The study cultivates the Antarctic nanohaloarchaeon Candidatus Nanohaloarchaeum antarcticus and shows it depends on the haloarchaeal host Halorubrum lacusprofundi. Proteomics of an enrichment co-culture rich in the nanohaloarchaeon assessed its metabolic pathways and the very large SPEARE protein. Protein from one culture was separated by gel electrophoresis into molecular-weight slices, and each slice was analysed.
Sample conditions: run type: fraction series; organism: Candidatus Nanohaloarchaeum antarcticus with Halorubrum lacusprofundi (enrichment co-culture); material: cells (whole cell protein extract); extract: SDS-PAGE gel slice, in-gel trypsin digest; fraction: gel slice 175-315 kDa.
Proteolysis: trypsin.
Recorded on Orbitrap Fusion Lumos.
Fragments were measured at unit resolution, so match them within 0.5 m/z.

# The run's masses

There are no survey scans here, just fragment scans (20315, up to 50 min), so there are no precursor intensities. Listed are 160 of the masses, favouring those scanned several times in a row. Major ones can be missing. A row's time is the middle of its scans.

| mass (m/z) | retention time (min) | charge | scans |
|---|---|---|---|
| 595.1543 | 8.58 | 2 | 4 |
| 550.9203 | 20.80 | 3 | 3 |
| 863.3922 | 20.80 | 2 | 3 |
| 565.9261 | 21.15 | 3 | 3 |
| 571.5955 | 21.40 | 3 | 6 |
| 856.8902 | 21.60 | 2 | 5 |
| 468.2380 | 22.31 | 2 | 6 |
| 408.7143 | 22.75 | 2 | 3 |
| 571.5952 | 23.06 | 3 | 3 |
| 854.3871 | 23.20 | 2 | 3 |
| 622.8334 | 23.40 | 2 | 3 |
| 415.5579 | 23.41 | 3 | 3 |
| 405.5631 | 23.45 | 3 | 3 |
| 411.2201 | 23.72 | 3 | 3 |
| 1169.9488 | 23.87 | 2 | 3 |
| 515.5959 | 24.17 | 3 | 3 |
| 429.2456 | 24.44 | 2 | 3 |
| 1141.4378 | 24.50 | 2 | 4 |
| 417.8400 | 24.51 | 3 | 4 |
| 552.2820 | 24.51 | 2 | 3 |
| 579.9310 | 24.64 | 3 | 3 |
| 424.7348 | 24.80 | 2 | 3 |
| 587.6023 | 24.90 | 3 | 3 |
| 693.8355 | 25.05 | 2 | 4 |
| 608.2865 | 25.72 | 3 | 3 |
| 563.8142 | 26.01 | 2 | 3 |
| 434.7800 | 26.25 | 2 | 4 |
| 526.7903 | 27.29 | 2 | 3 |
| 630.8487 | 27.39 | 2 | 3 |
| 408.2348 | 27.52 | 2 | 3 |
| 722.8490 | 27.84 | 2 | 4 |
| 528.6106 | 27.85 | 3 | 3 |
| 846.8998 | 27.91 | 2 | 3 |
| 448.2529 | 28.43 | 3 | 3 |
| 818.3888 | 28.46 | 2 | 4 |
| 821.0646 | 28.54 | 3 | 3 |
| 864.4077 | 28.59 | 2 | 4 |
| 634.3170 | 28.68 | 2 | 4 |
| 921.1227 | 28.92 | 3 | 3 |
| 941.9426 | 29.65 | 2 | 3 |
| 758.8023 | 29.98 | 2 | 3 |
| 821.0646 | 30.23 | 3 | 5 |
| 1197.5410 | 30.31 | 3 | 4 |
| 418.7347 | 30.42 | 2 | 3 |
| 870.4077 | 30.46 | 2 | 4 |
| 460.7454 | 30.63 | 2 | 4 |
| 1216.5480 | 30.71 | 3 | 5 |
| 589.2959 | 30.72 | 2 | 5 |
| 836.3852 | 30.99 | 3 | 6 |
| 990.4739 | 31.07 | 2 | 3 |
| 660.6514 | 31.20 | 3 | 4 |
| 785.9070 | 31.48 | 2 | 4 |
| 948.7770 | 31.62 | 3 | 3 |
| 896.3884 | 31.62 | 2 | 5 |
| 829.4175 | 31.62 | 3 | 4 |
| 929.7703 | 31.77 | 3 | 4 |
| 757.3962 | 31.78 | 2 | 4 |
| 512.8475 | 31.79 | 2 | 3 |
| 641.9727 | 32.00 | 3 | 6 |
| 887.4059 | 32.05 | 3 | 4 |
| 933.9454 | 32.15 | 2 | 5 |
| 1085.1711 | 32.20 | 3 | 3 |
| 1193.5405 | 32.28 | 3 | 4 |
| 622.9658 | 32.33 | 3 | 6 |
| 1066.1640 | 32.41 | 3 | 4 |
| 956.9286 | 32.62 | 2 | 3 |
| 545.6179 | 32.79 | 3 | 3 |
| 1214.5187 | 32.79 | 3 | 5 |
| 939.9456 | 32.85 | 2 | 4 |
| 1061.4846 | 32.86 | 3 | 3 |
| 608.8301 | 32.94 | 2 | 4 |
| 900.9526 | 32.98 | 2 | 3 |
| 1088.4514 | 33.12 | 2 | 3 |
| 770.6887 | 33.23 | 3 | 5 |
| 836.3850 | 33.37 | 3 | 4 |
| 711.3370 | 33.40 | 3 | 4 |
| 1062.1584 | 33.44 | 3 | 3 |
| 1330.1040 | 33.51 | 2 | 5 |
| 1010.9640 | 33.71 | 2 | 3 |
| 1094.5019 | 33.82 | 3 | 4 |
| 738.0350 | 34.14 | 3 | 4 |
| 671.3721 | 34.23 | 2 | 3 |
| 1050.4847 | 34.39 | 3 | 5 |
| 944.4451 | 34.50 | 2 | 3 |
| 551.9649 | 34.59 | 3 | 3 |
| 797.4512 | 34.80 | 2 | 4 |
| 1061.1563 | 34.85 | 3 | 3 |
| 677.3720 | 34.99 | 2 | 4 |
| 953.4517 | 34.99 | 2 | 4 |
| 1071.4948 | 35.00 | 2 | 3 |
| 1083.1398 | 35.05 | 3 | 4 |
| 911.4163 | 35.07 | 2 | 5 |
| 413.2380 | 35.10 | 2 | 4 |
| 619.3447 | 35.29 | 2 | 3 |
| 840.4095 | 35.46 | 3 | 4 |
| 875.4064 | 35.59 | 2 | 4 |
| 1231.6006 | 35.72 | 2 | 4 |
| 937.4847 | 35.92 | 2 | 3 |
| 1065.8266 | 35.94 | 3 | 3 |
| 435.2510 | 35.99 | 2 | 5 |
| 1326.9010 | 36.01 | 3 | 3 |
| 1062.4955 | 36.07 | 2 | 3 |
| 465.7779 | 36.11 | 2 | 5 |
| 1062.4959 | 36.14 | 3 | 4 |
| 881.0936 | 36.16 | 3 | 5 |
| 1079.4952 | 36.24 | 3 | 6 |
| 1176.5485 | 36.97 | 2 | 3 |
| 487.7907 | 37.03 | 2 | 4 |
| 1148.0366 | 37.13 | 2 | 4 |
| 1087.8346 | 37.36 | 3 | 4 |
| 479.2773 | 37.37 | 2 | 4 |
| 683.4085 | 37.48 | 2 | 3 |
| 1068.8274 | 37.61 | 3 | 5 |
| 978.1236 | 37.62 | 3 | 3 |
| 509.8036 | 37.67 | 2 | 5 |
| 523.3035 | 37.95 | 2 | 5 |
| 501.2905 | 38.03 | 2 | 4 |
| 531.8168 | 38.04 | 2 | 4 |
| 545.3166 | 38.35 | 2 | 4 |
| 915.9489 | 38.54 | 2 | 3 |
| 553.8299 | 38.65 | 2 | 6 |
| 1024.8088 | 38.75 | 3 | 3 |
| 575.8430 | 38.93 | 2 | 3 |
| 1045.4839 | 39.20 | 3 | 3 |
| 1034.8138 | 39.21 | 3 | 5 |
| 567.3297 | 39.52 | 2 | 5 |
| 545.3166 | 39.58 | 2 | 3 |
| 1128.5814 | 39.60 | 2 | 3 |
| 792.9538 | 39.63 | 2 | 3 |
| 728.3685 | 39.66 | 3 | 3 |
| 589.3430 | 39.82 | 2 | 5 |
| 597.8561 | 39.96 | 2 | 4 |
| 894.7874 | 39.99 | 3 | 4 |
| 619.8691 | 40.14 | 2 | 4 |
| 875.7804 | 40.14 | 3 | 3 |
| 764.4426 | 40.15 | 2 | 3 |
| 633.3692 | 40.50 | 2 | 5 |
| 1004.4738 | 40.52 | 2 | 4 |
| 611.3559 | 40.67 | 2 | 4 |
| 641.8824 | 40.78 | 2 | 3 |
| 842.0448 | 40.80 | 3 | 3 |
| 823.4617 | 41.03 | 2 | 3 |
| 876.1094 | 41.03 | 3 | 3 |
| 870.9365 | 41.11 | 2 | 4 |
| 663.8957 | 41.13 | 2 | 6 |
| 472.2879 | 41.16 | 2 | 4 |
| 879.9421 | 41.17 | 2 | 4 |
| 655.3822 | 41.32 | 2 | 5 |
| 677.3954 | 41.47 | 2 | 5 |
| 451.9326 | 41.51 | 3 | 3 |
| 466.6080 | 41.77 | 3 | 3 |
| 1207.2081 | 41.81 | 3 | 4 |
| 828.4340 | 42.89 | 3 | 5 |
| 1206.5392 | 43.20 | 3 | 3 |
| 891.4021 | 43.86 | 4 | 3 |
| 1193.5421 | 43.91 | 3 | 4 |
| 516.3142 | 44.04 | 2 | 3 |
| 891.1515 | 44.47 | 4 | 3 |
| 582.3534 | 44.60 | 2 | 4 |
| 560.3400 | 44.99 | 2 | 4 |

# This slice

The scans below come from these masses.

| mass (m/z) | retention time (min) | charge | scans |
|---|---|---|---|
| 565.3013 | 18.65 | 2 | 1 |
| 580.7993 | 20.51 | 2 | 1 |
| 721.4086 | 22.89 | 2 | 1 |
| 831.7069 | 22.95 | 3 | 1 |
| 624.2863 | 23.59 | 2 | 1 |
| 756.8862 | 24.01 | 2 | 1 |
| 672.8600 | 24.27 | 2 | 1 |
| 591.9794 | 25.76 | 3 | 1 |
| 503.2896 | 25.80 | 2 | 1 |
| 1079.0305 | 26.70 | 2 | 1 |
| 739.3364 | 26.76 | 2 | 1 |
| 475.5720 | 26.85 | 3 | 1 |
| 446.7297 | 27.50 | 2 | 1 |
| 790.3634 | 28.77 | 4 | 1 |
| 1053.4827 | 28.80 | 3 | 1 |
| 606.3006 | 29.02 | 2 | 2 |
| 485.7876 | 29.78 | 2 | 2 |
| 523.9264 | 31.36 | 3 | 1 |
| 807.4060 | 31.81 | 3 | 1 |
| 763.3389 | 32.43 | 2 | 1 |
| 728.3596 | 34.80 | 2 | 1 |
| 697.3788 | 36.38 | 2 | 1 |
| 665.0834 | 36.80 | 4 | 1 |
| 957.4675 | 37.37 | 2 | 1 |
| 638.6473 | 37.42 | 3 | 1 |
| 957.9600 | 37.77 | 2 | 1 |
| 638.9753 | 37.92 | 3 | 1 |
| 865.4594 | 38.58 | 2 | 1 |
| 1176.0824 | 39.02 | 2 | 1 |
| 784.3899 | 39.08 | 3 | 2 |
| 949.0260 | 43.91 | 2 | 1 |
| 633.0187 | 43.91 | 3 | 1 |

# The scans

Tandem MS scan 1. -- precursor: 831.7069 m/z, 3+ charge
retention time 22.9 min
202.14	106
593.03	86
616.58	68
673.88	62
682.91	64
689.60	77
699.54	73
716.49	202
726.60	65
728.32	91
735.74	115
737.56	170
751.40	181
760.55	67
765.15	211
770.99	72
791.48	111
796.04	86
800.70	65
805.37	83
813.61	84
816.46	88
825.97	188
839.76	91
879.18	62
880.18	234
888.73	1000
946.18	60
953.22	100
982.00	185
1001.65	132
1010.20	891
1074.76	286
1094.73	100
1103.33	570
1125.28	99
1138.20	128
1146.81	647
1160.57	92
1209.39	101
Identified fragments:
m/z 805.37: y6
m/z 791.48: y12 2+
m/z 839.76: y13 2+
m/z 888.73: y14 2+
m/z 593.03: y14 3+
m/z 953.22: y15 2+
m/z 1010.20: y17 2+
m/z 673.88: y17 3+
m/z 1074.76: y18 2+
m/z 1103.33: y19 2+
m/z 735.74: y19 3+
m/z 1146.81: y20 2+
m/z 202.14: b2
m/z 825.97: precursor-H2O 3+
Possible identities:
1. SNSGEGGEPPERFNTEREC[Carbamidomethyl]NVK - 90%

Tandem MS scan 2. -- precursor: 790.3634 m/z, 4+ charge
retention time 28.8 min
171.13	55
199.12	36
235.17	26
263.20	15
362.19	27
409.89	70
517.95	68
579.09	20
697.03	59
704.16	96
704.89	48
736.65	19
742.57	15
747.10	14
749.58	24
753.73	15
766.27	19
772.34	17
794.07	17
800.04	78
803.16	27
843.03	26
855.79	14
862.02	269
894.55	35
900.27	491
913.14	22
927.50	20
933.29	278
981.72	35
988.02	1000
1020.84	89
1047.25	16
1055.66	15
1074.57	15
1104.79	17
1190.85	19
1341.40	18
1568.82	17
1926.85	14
Identified fragments:
m/z 409.89: y6 2+
m/z 517.95: y8 2+
m/z 697.03: y12 2+
m/z 803.16: y14 2+
m/z 913.14: y16 2+
m/z 704.16: y18 3+
m/z 800.04: y21 3+
m/z 843.03: y22 3+
m/z 862.02: y23 3+
m/z 900.27: y24 3+
m/z 1020.84: y27 3+
m/z 199.12: b2
m/z 362.19: b3
m/z 171.13: a2
m/z 933.29: y7 or y25 3+
Possible identities:
1. VVYVDGETADERGYPDTAADTDMRENLR - 99%

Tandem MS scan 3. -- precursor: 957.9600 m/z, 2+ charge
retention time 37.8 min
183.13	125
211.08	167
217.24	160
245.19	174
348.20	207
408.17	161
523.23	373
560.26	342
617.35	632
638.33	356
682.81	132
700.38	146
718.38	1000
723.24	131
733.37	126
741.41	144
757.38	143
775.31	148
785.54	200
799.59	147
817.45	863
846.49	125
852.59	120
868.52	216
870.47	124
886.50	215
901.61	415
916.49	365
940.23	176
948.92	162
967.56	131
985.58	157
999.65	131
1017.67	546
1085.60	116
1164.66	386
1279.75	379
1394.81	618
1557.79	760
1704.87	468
Identified fragments:
m/z 348.20: y4
m/z 560.26: y6
m/z 617.35: y7
m/z 718.38: y8
m/z 817.45: y9
m/z 916.49: y10
m/z 1017.67: y11
m/z 1164.66: y12
m/z 1279.75: y13
m/z 1394.81: y14
m/z 1557.79: y15
m/z 1704.87: y16
m/z 901.61: y17 2+
m/z 211.08: b2
m/z 700.38: y8-H2O
m/z 733.37: b6-H2O
m/z 183.13: a2
m/z 723.24: a6
m/z 870.47: a7
m/z 999.65: b8 or y11-H2O
m/z 948.92: precursor-H2O 2+
Possible identities:
1. IPFYDDFTVVTGPN[Deamidated]GSGK - 95%

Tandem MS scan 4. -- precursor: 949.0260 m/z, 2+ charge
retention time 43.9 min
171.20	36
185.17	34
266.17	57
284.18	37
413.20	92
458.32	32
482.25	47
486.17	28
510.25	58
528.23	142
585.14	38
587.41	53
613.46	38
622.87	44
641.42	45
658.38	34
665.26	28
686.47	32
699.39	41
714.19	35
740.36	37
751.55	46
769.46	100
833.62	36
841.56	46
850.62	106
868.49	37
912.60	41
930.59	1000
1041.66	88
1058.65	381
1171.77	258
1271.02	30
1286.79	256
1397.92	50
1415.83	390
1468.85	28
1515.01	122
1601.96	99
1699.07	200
Identified fragments:
m/z 458.32: y4
m/z 587.41: y5
m/z 686.47: y6
m/z 833.62: y7
m/z 930.59: y8
m/z 1058.65: y9
m/z 1171.77: y10
m/z 1286.79: y11
m/z 1415.83: y12
m/z 1515.01: y13
m/z 1601.96: y14
m/z 1699.07: y15
m/z 482.25: b5
m/z 912.60: y8-H2O
m/z 1041.66: y9-NH3
m/z 1397.92: y12-H2O
m/z 171.20: a2
Possible identities:
1. VVPSVEDLQPFVELIGR - 99%

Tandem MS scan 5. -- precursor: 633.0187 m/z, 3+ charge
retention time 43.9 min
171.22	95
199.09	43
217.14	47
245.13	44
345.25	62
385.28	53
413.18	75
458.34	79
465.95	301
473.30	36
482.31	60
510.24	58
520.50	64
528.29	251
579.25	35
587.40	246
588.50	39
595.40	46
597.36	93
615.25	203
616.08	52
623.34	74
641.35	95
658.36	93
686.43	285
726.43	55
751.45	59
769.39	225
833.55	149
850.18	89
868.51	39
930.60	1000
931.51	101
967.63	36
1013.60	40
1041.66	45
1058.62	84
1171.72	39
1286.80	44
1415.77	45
Same neutral mass as scan 4, at another charge and at about the same time. Shared peaks include scan 4's y5, y6, y7, y8, y9, y10, y11 and y12.
Identified fragments:
m/z 345.25: y3
m/z 458.34: y4
m/z 587.40: y5
m/z 686.43: y6
m/z 833.55: y7
m/z 930.60: y8
m/z 465.95: y8 2+
m/z 1058.62: y9
m/z 1171.72: y10
m/z 1286.80: y11
m/z 1415.77: y12
m/z 850.18: y15 2+
m/z 199.09: b2
m/z 482.31: b5
m/z 726.43: b7
m/z 967.63: b9
m/z 1041.66: y9-NH3
m/z 597.36: b11-H2O 2+
m/z 171.22: a2
m/z 588.50: y5 M+1
m/z 931.51: y8 M+1
Possible identities:
1. VVPSVEDLQPFVELIGR - 99%

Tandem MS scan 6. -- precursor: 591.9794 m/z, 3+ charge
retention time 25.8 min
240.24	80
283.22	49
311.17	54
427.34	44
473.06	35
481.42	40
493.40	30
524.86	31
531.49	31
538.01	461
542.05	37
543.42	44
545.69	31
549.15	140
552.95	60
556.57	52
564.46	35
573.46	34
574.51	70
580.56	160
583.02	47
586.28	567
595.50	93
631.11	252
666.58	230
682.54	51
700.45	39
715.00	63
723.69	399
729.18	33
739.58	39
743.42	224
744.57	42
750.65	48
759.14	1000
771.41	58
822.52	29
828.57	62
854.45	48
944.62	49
Identified fragments:
m/z 481.42: y7 2+
m/z 538.01: y8 2+
m/z 631.11: y10 2+
m/z 666.58: y11 2+
m/z 723.69: y12 2+
m/z 759.14: y13 2+
m/z 549.15: y14 3+
m/z 700.45: b7
m/z 311.17: b3-H2O
m/z 595.50: y9 2+ or y4
m/z 586.28: precursor-H2O 3+
Possible identities:
1. EKANAADLPIREQYR - 99%

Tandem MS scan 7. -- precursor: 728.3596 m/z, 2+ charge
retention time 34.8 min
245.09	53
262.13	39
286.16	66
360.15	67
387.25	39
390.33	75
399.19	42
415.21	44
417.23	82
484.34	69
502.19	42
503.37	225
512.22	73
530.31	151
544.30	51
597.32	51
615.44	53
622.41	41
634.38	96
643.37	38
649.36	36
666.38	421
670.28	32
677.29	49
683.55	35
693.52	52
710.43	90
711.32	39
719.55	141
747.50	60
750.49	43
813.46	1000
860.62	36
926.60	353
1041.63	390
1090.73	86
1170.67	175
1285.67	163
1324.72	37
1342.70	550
Identified fragments:
m/z 262.13: y2
m/z 390.33: y3
m/z 503.37: y4
m/z 666.38: y5
m/z 813.46: y6
m/z 926.60: y7
m/z 1041.63: y8
m/z 1170.67: y9
m/z 1285.67: y10
m/z 1342.70: y11
m/z 286.16: b3
m/z 415.21: b4
m/z 530.31: b5
m/z 643.37: b6
m/z 649.36: y5-NH3
m/z 634.38: y10-H2O 2+
m/z 1324.72: y11-H2O
m/z 512.22: b5-H2O
m/z 387.25: a4
m/z 502.19: a5
m/z 615.44: a6
m/z 719.55: precursor-H2O 2+
Possible identities:
1. IGDEDIFYLQSR - 99%

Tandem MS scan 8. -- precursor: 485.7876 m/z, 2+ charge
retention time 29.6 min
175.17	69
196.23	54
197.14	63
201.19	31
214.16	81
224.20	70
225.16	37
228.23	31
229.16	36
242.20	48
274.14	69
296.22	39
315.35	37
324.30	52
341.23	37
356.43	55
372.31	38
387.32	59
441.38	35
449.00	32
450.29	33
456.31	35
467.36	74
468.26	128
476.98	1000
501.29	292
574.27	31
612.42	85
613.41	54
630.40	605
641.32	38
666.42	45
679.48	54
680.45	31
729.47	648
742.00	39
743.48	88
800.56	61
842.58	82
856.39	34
Identified fragments:
m/z 175.17: y1
m/z 274.14: y2
m/z 387.32: y3
m/z 501.29: y4
m/z 630.40: y5
m/z 729.47: y6
m/z 842.58: y7
m/z 242.20: b2
m/z 341.23: b3
m/z 612.42: y5-H2O
m/z 224.20: b2-H2O
m/z 324.30: b3-NH3
m/z 679.48: b6-H2O
m/z 214.16: a2
m/z 476.98: precursor-H2O 2+
Possible identities:
1. QLVENLVR - 99%

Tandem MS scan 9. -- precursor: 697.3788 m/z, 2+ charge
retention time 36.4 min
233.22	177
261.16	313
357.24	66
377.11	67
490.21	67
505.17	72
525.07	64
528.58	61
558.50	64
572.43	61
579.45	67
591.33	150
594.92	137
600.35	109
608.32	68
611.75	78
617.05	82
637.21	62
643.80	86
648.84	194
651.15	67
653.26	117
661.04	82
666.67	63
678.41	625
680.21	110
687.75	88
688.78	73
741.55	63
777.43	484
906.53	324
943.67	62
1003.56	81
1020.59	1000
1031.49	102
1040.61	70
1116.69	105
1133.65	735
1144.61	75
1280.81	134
Identified fragments:
m/z 777.43: y7
m/z 906.53: y8
m/z 1020.59: y9
m/z 1133.65: y10
m/z 1280.81: y11
m/z 261.16: b2
m/z 1003.56: y9-NH3
m/z 1116.69: y10-NH3
m/z 558.50: y10-H2O 2+
m/z 357.24: b3-NH3
m/z 600.35: b5-NH3
m/z 233.22: a2
Possible identities:
1. IFINEIASLAM[Oxidation]R - 90%

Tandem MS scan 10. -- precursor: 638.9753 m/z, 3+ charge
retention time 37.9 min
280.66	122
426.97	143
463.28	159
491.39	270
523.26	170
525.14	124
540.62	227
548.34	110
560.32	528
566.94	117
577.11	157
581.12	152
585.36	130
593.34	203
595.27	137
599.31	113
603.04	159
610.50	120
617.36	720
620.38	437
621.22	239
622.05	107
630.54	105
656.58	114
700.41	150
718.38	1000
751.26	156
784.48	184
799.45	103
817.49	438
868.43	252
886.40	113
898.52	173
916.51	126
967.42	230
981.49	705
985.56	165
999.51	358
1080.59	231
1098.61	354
The same neutral mass as scan 3, at another charge and at about the same time. The peaks in common include that scan's y6, y7, y8, y9 and y10.
Identified fragments:
m/z 463.28: y5
m/z 560.32: y6
m/z 280.66: y6 2+
m/z 617.36: y7
m/z 718.38: y8
m/z 817.49: y9
m/z 916.51: y10
m/z 751.26: b6
m/z 999.51: b8
m/z 1098.61: b9
m/z 784.48: b14 2+
m/z 700.41: y8-H2O
m/z 799.45: y9-H2O
m/z 981.49: b8-H2O
m/z 1080.59: b9-H2O
m/z 599.31: b10 2+ or y7-H2O
m/z 898.52: b7 or y10-H2O
Possible identities:
1. IPFYDDFTVVTGPN[Deamidated]GSGK - 85%
2. something unlisted - 15%

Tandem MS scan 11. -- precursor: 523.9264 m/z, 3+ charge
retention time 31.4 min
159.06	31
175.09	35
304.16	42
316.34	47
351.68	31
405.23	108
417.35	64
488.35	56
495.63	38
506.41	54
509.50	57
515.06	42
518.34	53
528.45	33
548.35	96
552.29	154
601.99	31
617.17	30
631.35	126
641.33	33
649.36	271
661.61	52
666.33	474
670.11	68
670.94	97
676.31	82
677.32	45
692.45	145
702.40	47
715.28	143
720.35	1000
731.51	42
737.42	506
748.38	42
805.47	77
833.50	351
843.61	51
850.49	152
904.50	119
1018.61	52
Identified fragments:
m/z 175.09: y1
m/z 405.23: y3
m/z 552.29: y4
m/z 666.33: y5
m/z 737.42: y6
m/z 850.49: y7
m/z 548.35: b4
m/z 649.36: b5
m/z 720.35: b6
m/z 833.50: b7
m/z 904.50: b8
m/z 1018.61: b9
m/z 631.35: b5-H2O
m/z 702.40: b6-H2O
m/z 351.68: b6-H2O 2+
Possible identities:
1. RFEDTALANFTER - 99%

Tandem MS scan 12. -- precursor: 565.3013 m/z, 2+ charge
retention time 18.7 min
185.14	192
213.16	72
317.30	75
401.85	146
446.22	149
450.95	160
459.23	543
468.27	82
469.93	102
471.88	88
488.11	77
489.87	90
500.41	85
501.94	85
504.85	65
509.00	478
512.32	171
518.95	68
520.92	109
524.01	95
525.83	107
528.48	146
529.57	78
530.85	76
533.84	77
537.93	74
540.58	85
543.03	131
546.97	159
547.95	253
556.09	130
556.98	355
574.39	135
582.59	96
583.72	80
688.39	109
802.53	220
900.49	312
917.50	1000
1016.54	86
Identified fragments:
m/z 317.30: y3
m/z 446.22: y4
m/z 574.39: y5
m/z 688.39: y6
m/z 802.53: y7
m/z 401.85: y7 2+
m/z 917.50: y8
m/z 459.23: y8 2+
m/z 1016.54: y9
m/z 509.00: y9 2+
m/z 213.16: b2
m/z 900.49: y8-NH3
m/z 185.14: a2
Possible identities:
1. LVDNNKEAAR - 99%

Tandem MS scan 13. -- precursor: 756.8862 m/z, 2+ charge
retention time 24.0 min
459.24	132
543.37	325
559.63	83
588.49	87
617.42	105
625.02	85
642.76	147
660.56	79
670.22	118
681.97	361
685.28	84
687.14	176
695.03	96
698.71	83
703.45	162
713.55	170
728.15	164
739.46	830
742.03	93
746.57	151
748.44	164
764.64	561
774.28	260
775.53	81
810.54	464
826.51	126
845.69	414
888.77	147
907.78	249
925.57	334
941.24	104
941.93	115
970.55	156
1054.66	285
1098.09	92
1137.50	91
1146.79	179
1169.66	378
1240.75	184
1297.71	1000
Identified fragments:
m/z 543.37: y5
m/z 739.46: y7
m/z 810.54: y8
m/z 925.57: y9
m/z 1054.66: y10
m/z 1169.66: y11
m/z 1240.75: y12
m/z 1297.71: y13
m/z 713.55: y14 2+
m/z 459.24: b5
m/z 703.45: b7
m/z 774.28: b8
m/z 970.55: b10
m/z 685.28: b7-H2O
Possible identities:
1. SKGADEDAPVPVTAR - 99%

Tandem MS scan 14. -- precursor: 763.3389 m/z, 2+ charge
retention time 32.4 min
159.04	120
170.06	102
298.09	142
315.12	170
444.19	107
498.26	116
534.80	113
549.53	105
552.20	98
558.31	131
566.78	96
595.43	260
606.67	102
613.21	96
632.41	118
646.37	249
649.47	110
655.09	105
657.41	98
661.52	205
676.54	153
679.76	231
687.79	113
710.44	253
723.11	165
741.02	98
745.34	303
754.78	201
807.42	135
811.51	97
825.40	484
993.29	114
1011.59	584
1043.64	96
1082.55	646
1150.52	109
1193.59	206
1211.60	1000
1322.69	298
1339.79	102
Identified fragments:
m/z 595.43: y5
m/z 710.44: y6
m/z 825.40: y7
m/z 1011.59: y8
m/z 1082.55: y9
m/z 1211.60: y10
m/z 606.67: y10 2+
m/z 1339.79: y11
m/z 315.12: b2
m/z 444.19: b3
m/z 807.42: y7-H2O
m/z 1193.59: y10-H2O
m/z 1322.69: y11-NH3
m/z 661.52: y11-H2O 2+
m/z 298.09: b2-NH3
m/z 498.26: b4-NH3
Possible identities:
1. WQEAWDDASVYR - 99%

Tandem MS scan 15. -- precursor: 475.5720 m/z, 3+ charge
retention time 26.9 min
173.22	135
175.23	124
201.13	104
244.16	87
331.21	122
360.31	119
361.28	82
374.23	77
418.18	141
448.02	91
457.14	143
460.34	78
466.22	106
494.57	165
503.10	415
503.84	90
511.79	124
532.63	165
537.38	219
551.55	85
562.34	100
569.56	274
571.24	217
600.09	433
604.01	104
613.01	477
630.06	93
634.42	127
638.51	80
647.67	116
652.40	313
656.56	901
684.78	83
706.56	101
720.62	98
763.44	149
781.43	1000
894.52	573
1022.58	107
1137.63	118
Identified fragments:
m/z 175.23: y1
m/z 374.23: y3
m/z 537.38: y4
m/z 652.40: y5
m/z 781.43: y6
m/z 894.52: y7
m/z 448.02: y7 2+
m/z 1022.58: y8
m/z 511.79: y8 2+
m/z 1137.63: y9
m/z 569.56: y9 2+
m/z 613.01: y10 2+
m/z 656.56: y11 2+
m/z 201.13: b2
m/z 634.42: y5-H2O
m/z 763.44: y6-H2O
m/z 604.01: y10-H2O 2+
m/z 173.22: a2
Possible identities:
1. ISSDQIEDYAKR - 99%

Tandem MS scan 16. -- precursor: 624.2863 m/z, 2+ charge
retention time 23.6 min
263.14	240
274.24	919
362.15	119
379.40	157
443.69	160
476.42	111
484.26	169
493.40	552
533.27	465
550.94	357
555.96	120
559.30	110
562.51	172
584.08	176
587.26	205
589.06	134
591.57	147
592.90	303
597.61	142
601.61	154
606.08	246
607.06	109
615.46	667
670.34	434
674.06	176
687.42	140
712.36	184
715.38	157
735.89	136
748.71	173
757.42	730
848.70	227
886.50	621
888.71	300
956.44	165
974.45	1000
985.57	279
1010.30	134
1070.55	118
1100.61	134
Identified fragments:
m/z 274.24: y2
m/z 476.42: y4
m/z 533.27: y5
m/z 670.34: y6
m/z 757.42: y7
m/z 379.40: y7 2+
m/z 886.50: y8
m/z 443.69: y8 2+
m/z 985.57: y9
m/z 493.40: y9 2+
m/z 1100.61: y10
m/z 550.94: y10 2+
m/z 263.14: b2
m/z 362.15: b3
m/z 715.38: b6
m/z 974.45: b9
m/z 956.44: b9-H2O
m/z 615.46: precursor-H2O 2+
Possible identities:
1. FDVESHGSDVR - 99%

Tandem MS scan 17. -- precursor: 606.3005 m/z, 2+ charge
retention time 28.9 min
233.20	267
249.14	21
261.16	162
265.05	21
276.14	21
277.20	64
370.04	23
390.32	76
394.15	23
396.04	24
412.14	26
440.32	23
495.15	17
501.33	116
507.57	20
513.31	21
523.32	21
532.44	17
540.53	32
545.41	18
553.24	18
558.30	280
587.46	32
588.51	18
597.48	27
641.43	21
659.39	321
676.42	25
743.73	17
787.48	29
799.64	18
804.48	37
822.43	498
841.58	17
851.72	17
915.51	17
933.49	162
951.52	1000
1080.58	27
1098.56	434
Identified fragments:
m/z 276.14: y2
m/z 501.33: y5
m/z 558.30: y6
m/z 659.39: y7
m/z 822.43: y8
m/z 951.52: y9
m/z 1098.56: y10
m/z 261.16: b2
m/z 390.32: b3
m/z 641.43: y7-H2O
m/z 804.48: y8-H2O
m/z 933.49: y9-H2O
m/z 1080.58: y10-H2O
m/z 233.20: a2
m/z 597.48: precursor-H2O 2+
Possible identities:
1. IFEYTGPGAEK - 99%

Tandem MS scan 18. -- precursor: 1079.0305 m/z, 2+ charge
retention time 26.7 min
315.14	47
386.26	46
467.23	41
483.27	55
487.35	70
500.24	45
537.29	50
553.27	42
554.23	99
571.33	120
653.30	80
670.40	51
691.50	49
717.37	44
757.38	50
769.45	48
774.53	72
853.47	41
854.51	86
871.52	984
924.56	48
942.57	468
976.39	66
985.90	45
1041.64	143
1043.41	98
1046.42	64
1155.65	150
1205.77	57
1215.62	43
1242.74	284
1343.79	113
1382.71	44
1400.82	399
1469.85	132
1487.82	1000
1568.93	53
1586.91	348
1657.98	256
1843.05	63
Identified fragments:
m/z 487.35: y4
m/z 717.37: y6
m/z 774.53: y7
m/z 871.52: y8
m/z 942.57: y9
m/z 1041.64: y10
m/z 1155.65: y11
m/z 1242.74: y12
m/z 1343.79: y13
m/z 1400.82: y14
m/z 1487.82: y15
m/z 1586.91: y16
m/z 1657.98: y17
m/z 1843.05: y19
m/z 315.14: b3
m/z 500.24: b5
m/z 571.33: b6
m/z 670.40: b7
m/z 757.38: b8
m/z 1215.62: b13
m/z 853.47: y8-H2O
m/z 854.51: y8-NH3
m/z 924.56: y9-H2O
m/z 1382.71: y14-H2O
m/z 1469.85: y15-H2O
m/z 1568.93: y16-H2O
m/z 483.27: b5-NH3
m/z 553.27: b6-H2O
m/z 554.23: b6-NH3
m/z 653.30: b7-NH3
Possible identities:
1. NAEGQAVSGTSNVAPGTEVNVR - 99%

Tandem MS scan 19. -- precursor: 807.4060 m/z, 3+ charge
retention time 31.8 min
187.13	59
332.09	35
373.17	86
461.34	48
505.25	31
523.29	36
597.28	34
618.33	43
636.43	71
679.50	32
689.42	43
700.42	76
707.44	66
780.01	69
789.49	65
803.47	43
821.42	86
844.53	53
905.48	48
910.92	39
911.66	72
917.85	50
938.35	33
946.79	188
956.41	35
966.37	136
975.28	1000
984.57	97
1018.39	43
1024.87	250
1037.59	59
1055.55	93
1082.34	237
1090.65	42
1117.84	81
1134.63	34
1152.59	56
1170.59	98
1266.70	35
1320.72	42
Identified fragments:
m/z 780.01: y14 2+
m/z 917.85: y16 2+
m/z 946.79: y17 2+
m/z 975.28: y18 2+
m/z 1024.87: y19 2+
m/z 1082.34: y20 2+
m/z 1117.84: y21 2+
m/z 373.17: b4
m/z 966.37: y18-H2O 2+ or y18-NH3 2+
Possible identities:
1. DAADVGGFETGATVLERREEIGK - 90%

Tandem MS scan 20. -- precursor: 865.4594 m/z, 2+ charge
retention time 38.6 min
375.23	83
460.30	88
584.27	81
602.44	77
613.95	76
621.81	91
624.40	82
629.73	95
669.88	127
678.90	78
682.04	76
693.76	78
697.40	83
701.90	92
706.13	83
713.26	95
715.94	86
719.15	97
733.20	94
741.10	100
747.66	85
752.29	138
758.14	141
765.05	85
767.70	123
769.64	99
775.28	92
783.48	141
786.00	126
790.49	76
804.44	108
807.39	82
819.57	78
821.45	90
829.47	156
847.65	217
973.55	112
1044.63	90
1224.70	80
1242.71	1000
Identified fragments:
m/z 602.44: y5
m/z 973.55: y8
m/z 1044.63: y9
m/z 1242.71: y11
m/z 621.81: y11 2+
m/z 375.23: b4
m/z 1224.70: y11-H2O
m/z 460.30: a5
Possible identities:
1. IGFGLPTAELEEGLQR - 90%

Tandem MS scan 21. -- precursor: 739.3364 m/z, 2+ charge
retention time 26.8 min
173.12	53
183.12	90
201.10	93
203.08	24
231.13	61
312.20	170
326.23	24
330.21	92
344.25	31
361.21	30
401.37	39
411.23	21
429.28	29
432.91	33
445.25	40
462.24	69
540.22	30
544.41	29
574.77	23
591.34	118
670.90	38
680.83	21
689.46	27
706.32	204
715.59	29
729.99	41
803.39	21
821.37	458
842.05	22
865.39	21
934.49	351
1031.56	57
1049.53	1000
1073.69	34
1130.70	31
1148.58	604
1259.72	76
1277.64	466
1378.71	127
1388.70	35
Identified fragments:
m/z 361.21: y3
m/z 462.24: y4
m/z 591.34: y5
m/z 706.32: y6
m/z 821.37: y7
m/z 934.49: y8
m/z 1049.53: y9
m/z 1148.58: y10
m/z 574.77: y10 2+
m/z 1277.64: y11
m/z 1378.71: y12
m/z 201.10: b2
m/z 330.21: b3
m/z 429.28: b4
m/z 544.41: b5
m/z 344.25: y3-NH3
m/z 445.25: y4-NH3
m/z 689.46: y6-NH3
m/z 803.39: y7-H2O
m/z 1031.56: y9-H2O
m/z 1130.70: y10-H2O
m/z 1259.72: y11-H2O
m/z 680.83: y12-H2O 2+
m/z 183.12: b2-H2O
m/z 312.20: b3-H2O
m/z 173.12: a2
m/z 401.37: a4
Possible identities:
1. VTEVDLDDETGER - 99%

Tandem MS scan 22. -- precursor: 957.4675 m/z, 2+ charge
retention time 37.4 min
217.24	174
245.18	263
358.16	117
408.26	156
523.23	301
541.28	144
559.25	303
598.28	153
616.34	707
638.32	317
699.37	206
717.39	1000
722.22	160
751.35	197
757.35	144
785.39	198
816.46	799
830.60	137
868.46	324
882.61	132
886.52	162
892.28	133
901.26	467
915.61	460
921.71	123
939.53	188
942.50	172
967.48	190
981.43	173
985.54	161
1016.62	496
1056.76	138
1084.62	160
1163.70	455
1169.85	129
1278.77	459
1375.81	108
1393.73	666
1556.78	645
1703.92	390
Identified fragments:
m/z 559.25: y6
m/z 616.34: y7
m/z 717.39: y8
m/z 816.46: y9
m/z 915.61: y10
m/z 1016.62: y11
m/z 1163.70: y12
m/z 1278.77: y13
m/z 1393.73: y14
m/z 1556.78: y15
m/z 1703.92: y16
m/z 901.26: y17 2+
m/z 358.16: b3
m/z 751.35: b6
m/z 541.28: y6-H2O
m/z 598.28: y7-H2O
m/z 699.37: y8-H2O
m/z 981.43: b8-H2O
Possible identities:
1. IPFYDDFTVVTGPNGSGK - 99%

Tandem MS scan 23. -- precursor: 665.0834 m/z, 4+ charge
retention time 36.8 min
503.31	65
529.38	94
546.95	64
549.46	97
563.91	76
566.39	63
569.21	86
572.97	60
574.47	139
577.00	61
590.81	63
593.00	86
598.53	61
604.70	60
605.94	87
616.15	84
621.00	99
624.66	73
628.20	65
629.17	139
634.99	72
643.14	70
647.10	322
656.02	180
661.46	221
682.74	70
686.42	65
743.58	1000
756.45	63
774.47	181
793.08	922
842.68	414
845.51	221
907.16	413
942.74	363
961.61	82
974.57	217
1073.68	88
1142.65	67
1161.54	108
Identified fragments:
m/z 503.31: y4
m/z 574.47: y5
m/z 661.46: y6
m/z 774.47: y7
m/z 845.51: y8
m/z 974.57: y9
m/z 1073.68: y10
m/z 549.46: b9 2+
m/z 593.00: b10 2+
m/z 743.58: b13 2+
m/z 793.08: b14 2+
m/z 529.38: b14 3+
m/z 842.68: b15 2+
m/z 907.16: b16 2+
m/z 942.74: b17 2+
m/z 1142.65: b21 2+
Possible identities:
1. RREQADQNVSADDVVEALSAELNK - 99%

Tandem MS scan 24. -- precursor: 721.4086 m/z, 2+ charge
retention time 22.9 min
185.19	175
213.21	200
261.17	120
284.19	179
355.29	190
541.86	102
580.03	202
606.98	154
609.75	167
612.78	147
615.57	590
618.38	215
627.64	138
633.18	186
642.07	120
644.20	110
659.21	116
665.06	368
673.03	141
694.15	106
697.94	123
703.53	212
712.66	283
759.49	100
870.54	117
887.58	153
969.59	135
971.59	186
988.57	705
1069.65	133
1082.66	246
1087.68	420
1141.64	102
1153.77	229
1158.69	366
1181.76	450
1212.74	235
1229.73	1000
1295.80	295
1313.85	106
Identified fragments:
m/z 261.17: y2
m/z 759.49: y6
m/z 887.58: y7
m/z 988.57: y8
m/z 1087.68: y9
m/z 1158.69: y10
m/z 580.03: y10 2+
m/z 1229.73: y11
m/z 615.57: y11 2+
m/z 665.06: y12 2+
m/z 213.21: b2
m/z 284.19: b3
m/z 355.29: b4
m/z 1082.66: b10
m/z 541.86: b10 2+
m/z 1181.76: b11
m/z 1295.80: b12
m/z 870.54: y7-NH3
m/z 971.59: y8-NH3
m/z 1069.65: y9-H2O
m/z 1141.64: y10-NH3
m/z 1212.74: y11-NH3
m/z 185.19: a2
m/z 1153.77: a11
m/z 712.66: precursor-H2O 2+
Possible identities:
1. IVAAVTQRENVNK - 99%

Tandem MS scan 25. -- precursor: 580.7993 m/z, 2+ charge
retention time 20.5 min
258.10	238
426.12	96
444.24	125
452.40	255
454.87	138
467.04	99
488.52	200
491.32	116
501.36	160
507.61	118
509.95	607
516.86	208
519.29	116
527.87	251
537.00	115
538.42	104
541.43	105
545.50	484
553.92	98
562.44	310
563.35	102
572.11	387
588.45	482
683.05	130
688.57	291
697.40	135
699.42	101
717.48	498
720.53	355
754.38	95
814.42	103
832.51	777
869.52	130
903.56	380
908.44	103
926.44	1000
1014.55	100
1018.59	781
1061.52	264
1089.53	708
Identified fragments:
m/z 501.36: y4
m/z 588.45: y5
m/z 717.48: y6
m/z 832.51: y7
m/z 903.56: y8
m/z 452.40: y8 2+
m/z 1018.59: y9
m/z 509.95: y9 2+
m/z 1089.53: y10
m/z 545.50: y10 2+
m/z 258.10: b3
m/z 444.24: b5
m/z 1014.55: b10
m/z 699.42: y6-H2O
m/z 426.12: b5-H2O
m/z 572.11: precursor-H2O 2+
Possible identities:
1. AADADESVVRK - 99%

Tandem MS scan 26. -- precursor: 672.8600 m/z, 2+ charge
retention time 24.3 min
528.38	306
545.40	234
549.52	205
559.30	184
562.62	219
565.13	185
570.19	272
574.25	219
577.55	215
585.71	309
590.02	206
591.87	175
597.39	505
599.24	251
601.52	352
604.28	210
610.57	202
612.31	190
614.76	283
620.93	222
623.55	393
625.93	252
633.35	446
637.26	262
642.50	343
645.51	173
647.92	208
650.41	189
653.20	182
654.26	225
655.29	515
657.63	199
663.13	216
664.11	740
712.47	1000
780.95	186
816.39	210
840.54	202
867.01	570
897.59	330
Identified fragments:
m/z 712.47: y6
m/z 840.54: y7
m/z 897.59: y8
m/z 528.38: y10 2+
m/z 633.35: b7
m/z 664.11: precursor-H2O 2+
Possible identities:
1. SSDGTGKPEIVVR - 90%

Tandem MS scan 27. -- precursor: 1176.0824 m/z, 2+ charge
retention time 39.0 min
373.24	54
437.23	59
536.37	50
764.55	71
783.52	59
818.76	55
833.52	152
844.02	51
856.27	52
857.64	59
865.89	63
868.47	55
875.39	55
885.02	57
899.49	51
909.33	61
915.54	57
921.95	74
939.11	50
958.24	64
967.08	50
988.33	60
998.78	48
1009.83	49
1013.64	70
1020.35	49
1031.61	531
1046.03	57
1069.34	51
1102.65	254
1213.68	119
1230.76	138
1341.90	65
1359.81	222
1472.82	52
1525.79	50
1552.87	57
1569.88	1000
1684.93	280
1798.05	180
Identified fragments:
m/z 833.52: y7
m/z 1031.61: y9
m/z 1102.65: y10
m/z 1230.76: y11
m/z 1359.81: y12
m/z 1472.82: y13
m/z 1569.88: y14
m/z 1684.93: y15
m/z 1798.05: y16
m/z 899.49: y16 2+
m/z 1013.64: y9-H2O
m/z 1213.68: y11-NH3
m/z 1552.87: y14-NH3
m/z 437.23: b4-H2O
m/z 536.37: b5-H2O
m/z 764.55: b7-H2O
Possible identities:
1. FGYSVLDPIEQAPTPEFDAVR - 90%

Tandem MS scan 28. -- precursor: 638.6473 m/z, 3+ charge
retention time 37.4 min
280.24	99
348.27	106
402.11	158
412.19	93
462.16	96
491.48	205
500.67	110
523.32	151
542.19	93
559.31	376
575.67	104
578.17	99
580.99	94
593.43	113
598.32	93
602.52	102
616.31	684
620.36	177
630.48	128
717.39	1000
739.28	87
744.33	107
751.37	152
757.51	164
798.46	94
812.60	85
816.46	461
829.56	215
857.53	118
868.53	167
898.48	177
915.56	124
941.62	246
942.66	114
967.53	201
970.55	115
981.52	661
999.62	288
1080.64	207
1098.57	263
Same neutral mass as scan 22, at another charge and at about the same time. Shared peaks include scan 22's b6, y6, y7, y8, y9 and y10.
Identified fragments:
m/z 348.27: y4
m/z 462.16: y5
m/z 559.31: y6
m/z 280.24: y6 2+
m/z 616.31: y7
m/z 717.39: y8
m/z 816.46: y9
m/z 915.56: y10
m/z 751.37: b6
m/z 898.48: b7
m/z 1098.57: b9
m/z 812.60: b15 2+
m/z 598.32: y7-H2O
m/z 798.46: y9-H2O
m/z 981.52: b8-H2O
m/z 999.62: b8 or y11-NH3
Possible identities:
1. IPFYDDFTVVTGPNGSGK - 99%

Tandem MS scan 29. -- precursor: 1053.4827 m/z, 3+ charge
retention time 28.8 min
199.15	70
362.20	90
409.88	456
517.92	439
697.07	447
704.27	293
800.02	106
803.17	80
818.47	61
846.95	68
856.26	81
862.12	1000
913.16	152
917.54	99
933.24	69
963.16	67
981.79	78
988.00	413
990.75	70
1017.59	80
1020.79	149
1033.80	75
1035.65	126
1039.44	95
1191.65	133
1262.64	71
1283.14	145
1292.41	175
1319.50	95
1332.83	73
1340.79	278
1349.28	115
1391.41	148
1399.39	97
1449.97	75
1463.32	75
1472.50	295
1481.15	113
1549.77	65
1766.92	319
Same neutral mass as scan 2, in a different charge state and at about the same time. Shared peaks include that scan's y8 2+, y12 2+, y14 2+, y16 2+, y18 3+, y21 3+, y23 3+ and y27 3+.
Identified fragments:
m/z 818.47: y6
m/z 409.88: y6 2+
m/z 517.92: y8 2+
m/z 697.07: y12 2+
m/z 803.17: y14 2+
m/z 913.16: y16 2+
m/z 990.75: y17 2+
m/z 704.27: y18 3+
m/z 800.02: y21 3+
m/z 1292.41: y23 2+
m/z 862.12: y23 3+
m/z 1349.28: y24 2+
m/z 1399.39: y25 2+
m/z 1481.15: y26 2+
m/z 1020.79: y27 3+
m/z 199.15: b2
m/z 362.20: b3
m/z 1391.41: b13
m/z 1766.92: b16
m/z 1017.59: y8-NH3
m/z 1283.14: y23-H2O 2+
m/z 1340.79: y24-H2O 2+
Possible identities:
1. VVYVDGETADERGYPDTAADTDMRENLR - 90%

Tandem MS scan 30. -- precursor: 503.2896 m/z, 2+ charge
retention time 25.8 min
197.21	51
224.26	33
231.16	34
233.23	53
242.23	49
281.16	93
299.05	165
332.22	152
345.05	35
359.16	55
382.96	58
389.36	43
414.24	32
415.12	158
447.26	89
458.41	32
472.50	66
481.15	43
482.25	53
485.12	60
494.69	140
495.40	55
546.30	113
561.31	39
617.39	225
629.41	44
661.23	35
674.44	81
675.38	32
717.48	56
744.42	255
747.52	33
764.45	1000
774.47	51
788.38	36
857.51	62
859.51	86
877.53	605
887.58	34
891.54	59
Identified fragments:
m/z 332.22: y4
m/z 447.26: y5
m/z 546.30: y6
m/z 617.39: y7
m/z 764.45: y8
m/z 877.53: y9
m/z 242.23: b2
m/z 389.36: b3
m/z 674.44: b6
m/z 788.38: b8
m/z 859.51: b9
m/z 224.26: b2-H2O
m/z 675.38: b6 M+1
Possible identities:
1. KLFAVDGGAK - 99%

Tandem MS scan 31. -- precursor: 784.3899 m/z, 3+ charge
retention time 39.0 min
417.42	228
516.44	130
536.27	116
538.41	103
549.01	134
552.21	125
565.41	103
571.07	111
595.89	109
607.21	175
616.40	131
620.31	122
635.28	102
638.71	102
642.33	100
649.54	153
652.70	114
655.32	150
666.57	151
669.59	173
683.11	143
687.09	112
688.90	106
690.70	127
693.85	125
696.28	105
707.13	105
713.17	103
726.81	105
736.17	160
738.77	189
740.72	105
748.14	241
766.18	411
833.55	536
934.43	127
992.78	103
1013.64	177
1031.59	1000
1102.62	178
Identified fragments:
m/z 607.21: y5
m/z 833.55: y7
m/z 417.42: y7 2+
m/z 934.43: y8
m/z 1031.59: y9
m/z 516.44: y9 2+
m/z 992.78: y18 2+
m/z 536.27: b5-H2O
m/z 552.21: y10 2+ or b10-H2O 2+
m/z 1102.62: y10 or y20 2+
Possible identities:
1. FGYSVLDPIEQAPTPEFDAVR - 90%

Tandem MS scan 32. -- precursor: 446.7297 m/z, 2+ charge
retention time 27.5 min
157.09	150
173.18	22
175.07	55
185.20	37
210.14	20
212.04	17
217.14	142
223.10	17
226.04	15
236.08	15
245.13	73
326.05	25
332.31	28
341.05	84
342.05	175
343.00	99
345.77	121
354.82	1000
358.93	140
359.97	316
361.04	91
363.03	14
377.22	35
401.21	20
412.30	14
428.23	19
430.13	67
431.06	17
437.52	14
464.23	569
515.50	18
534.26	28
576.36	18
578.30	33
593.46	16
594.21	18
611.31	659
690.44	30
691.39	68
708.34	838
Identified fragments:
m/z 175.07: y1
m/z 377.22: y3
m/z 464.23: y4
m/z 611.31: y5
m/z 708.34: y6
m/z 354.82: y6 2+
m/z 185.20: b2
m/z 691.39: y6-NH3
m/z 345.77: y6-H2O 2+
m/z 401.21: a4
m/z 157.09: y1-H2O or a2
Possible identities:
1. AIPFSSDR - 99%

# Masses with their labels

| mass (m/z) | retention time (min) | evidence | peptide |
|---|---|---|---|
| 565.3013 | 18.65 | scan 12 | LVDNNKEAAR |
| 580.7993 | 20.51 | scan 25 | AADADESVVRK |
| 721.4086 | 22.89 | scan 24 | IVAAVTQRENVNK |
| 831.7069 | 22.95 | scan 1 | SNSGEGGEPPERFNTEREC[Carbamidomethyl]NVK |
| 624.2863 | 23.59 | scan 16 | FDVESHGSDVR |
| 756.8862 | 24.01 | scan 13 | SKGADEDAPVPVTAR |
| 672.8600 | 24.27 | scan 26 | SSDGTGKPEIVVR |
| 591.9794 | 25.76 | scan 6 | EKANAADLPIREQYR |
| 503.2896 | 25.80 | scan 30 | KLFAVDGGAK |
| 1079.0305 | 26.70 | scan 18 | NAEGQAVSGTSNVAPGTEVNVR |
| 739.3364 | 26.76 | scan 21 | VTEVDLDDETGER |
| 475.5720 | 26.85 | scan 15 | ISSDQIEDYAKR |
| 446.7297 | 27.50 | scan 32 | AIPFSSDR |
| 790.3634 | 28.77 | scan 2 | VVYVDGETADERGYPDTAADTDMRENLR |
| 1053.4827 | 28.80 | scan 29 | VVYVDGETADERGYPDTAADTDMRENLR |
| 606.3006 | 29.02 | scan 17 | IFEYTGPGAEK |
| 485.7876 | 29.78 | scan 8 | QLVENLVR |
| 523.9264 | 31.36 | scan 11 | RFEDTALANFTER |
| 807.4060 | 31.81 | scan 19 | DAADVGGFETGATVLERREEIGK |
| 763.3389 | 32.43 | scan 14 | WQEAWDDASVYR |
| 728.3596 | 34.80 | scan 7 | IGDEDIFYLQSR |
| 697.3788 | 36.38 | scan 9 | IFINEIASLAM[Oxidation]R |
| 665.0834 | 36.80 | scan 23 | RREQADQNVSADDVVEALSAELNK |
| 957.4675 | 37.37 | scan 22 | IPFYDDFTVVTGPNGSGK |
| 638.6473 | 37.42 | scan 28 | IPFYDDFTVVTGPNGSGK |
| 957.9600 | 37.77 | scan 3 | IPFYDDFTVVTGPN[Deamidated]GSGK |
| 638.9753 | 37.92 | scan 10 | IPFYDDFTVVTGPN[Deamidated]GSGK |
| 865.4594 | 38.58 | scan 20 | IGFGLPTAELEEGLQR |
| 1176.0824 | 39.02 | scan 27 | FGYSVLDPIEQAPTPEFDAVR |
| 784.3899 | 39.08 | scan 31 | FGYSVLDPIEQAPTPEFDAVR |
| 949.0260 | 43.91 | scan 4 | VVPSVEDLQPFVELIGR |
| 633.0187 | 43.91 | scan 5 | VVPSVEDLQPFVELIGR |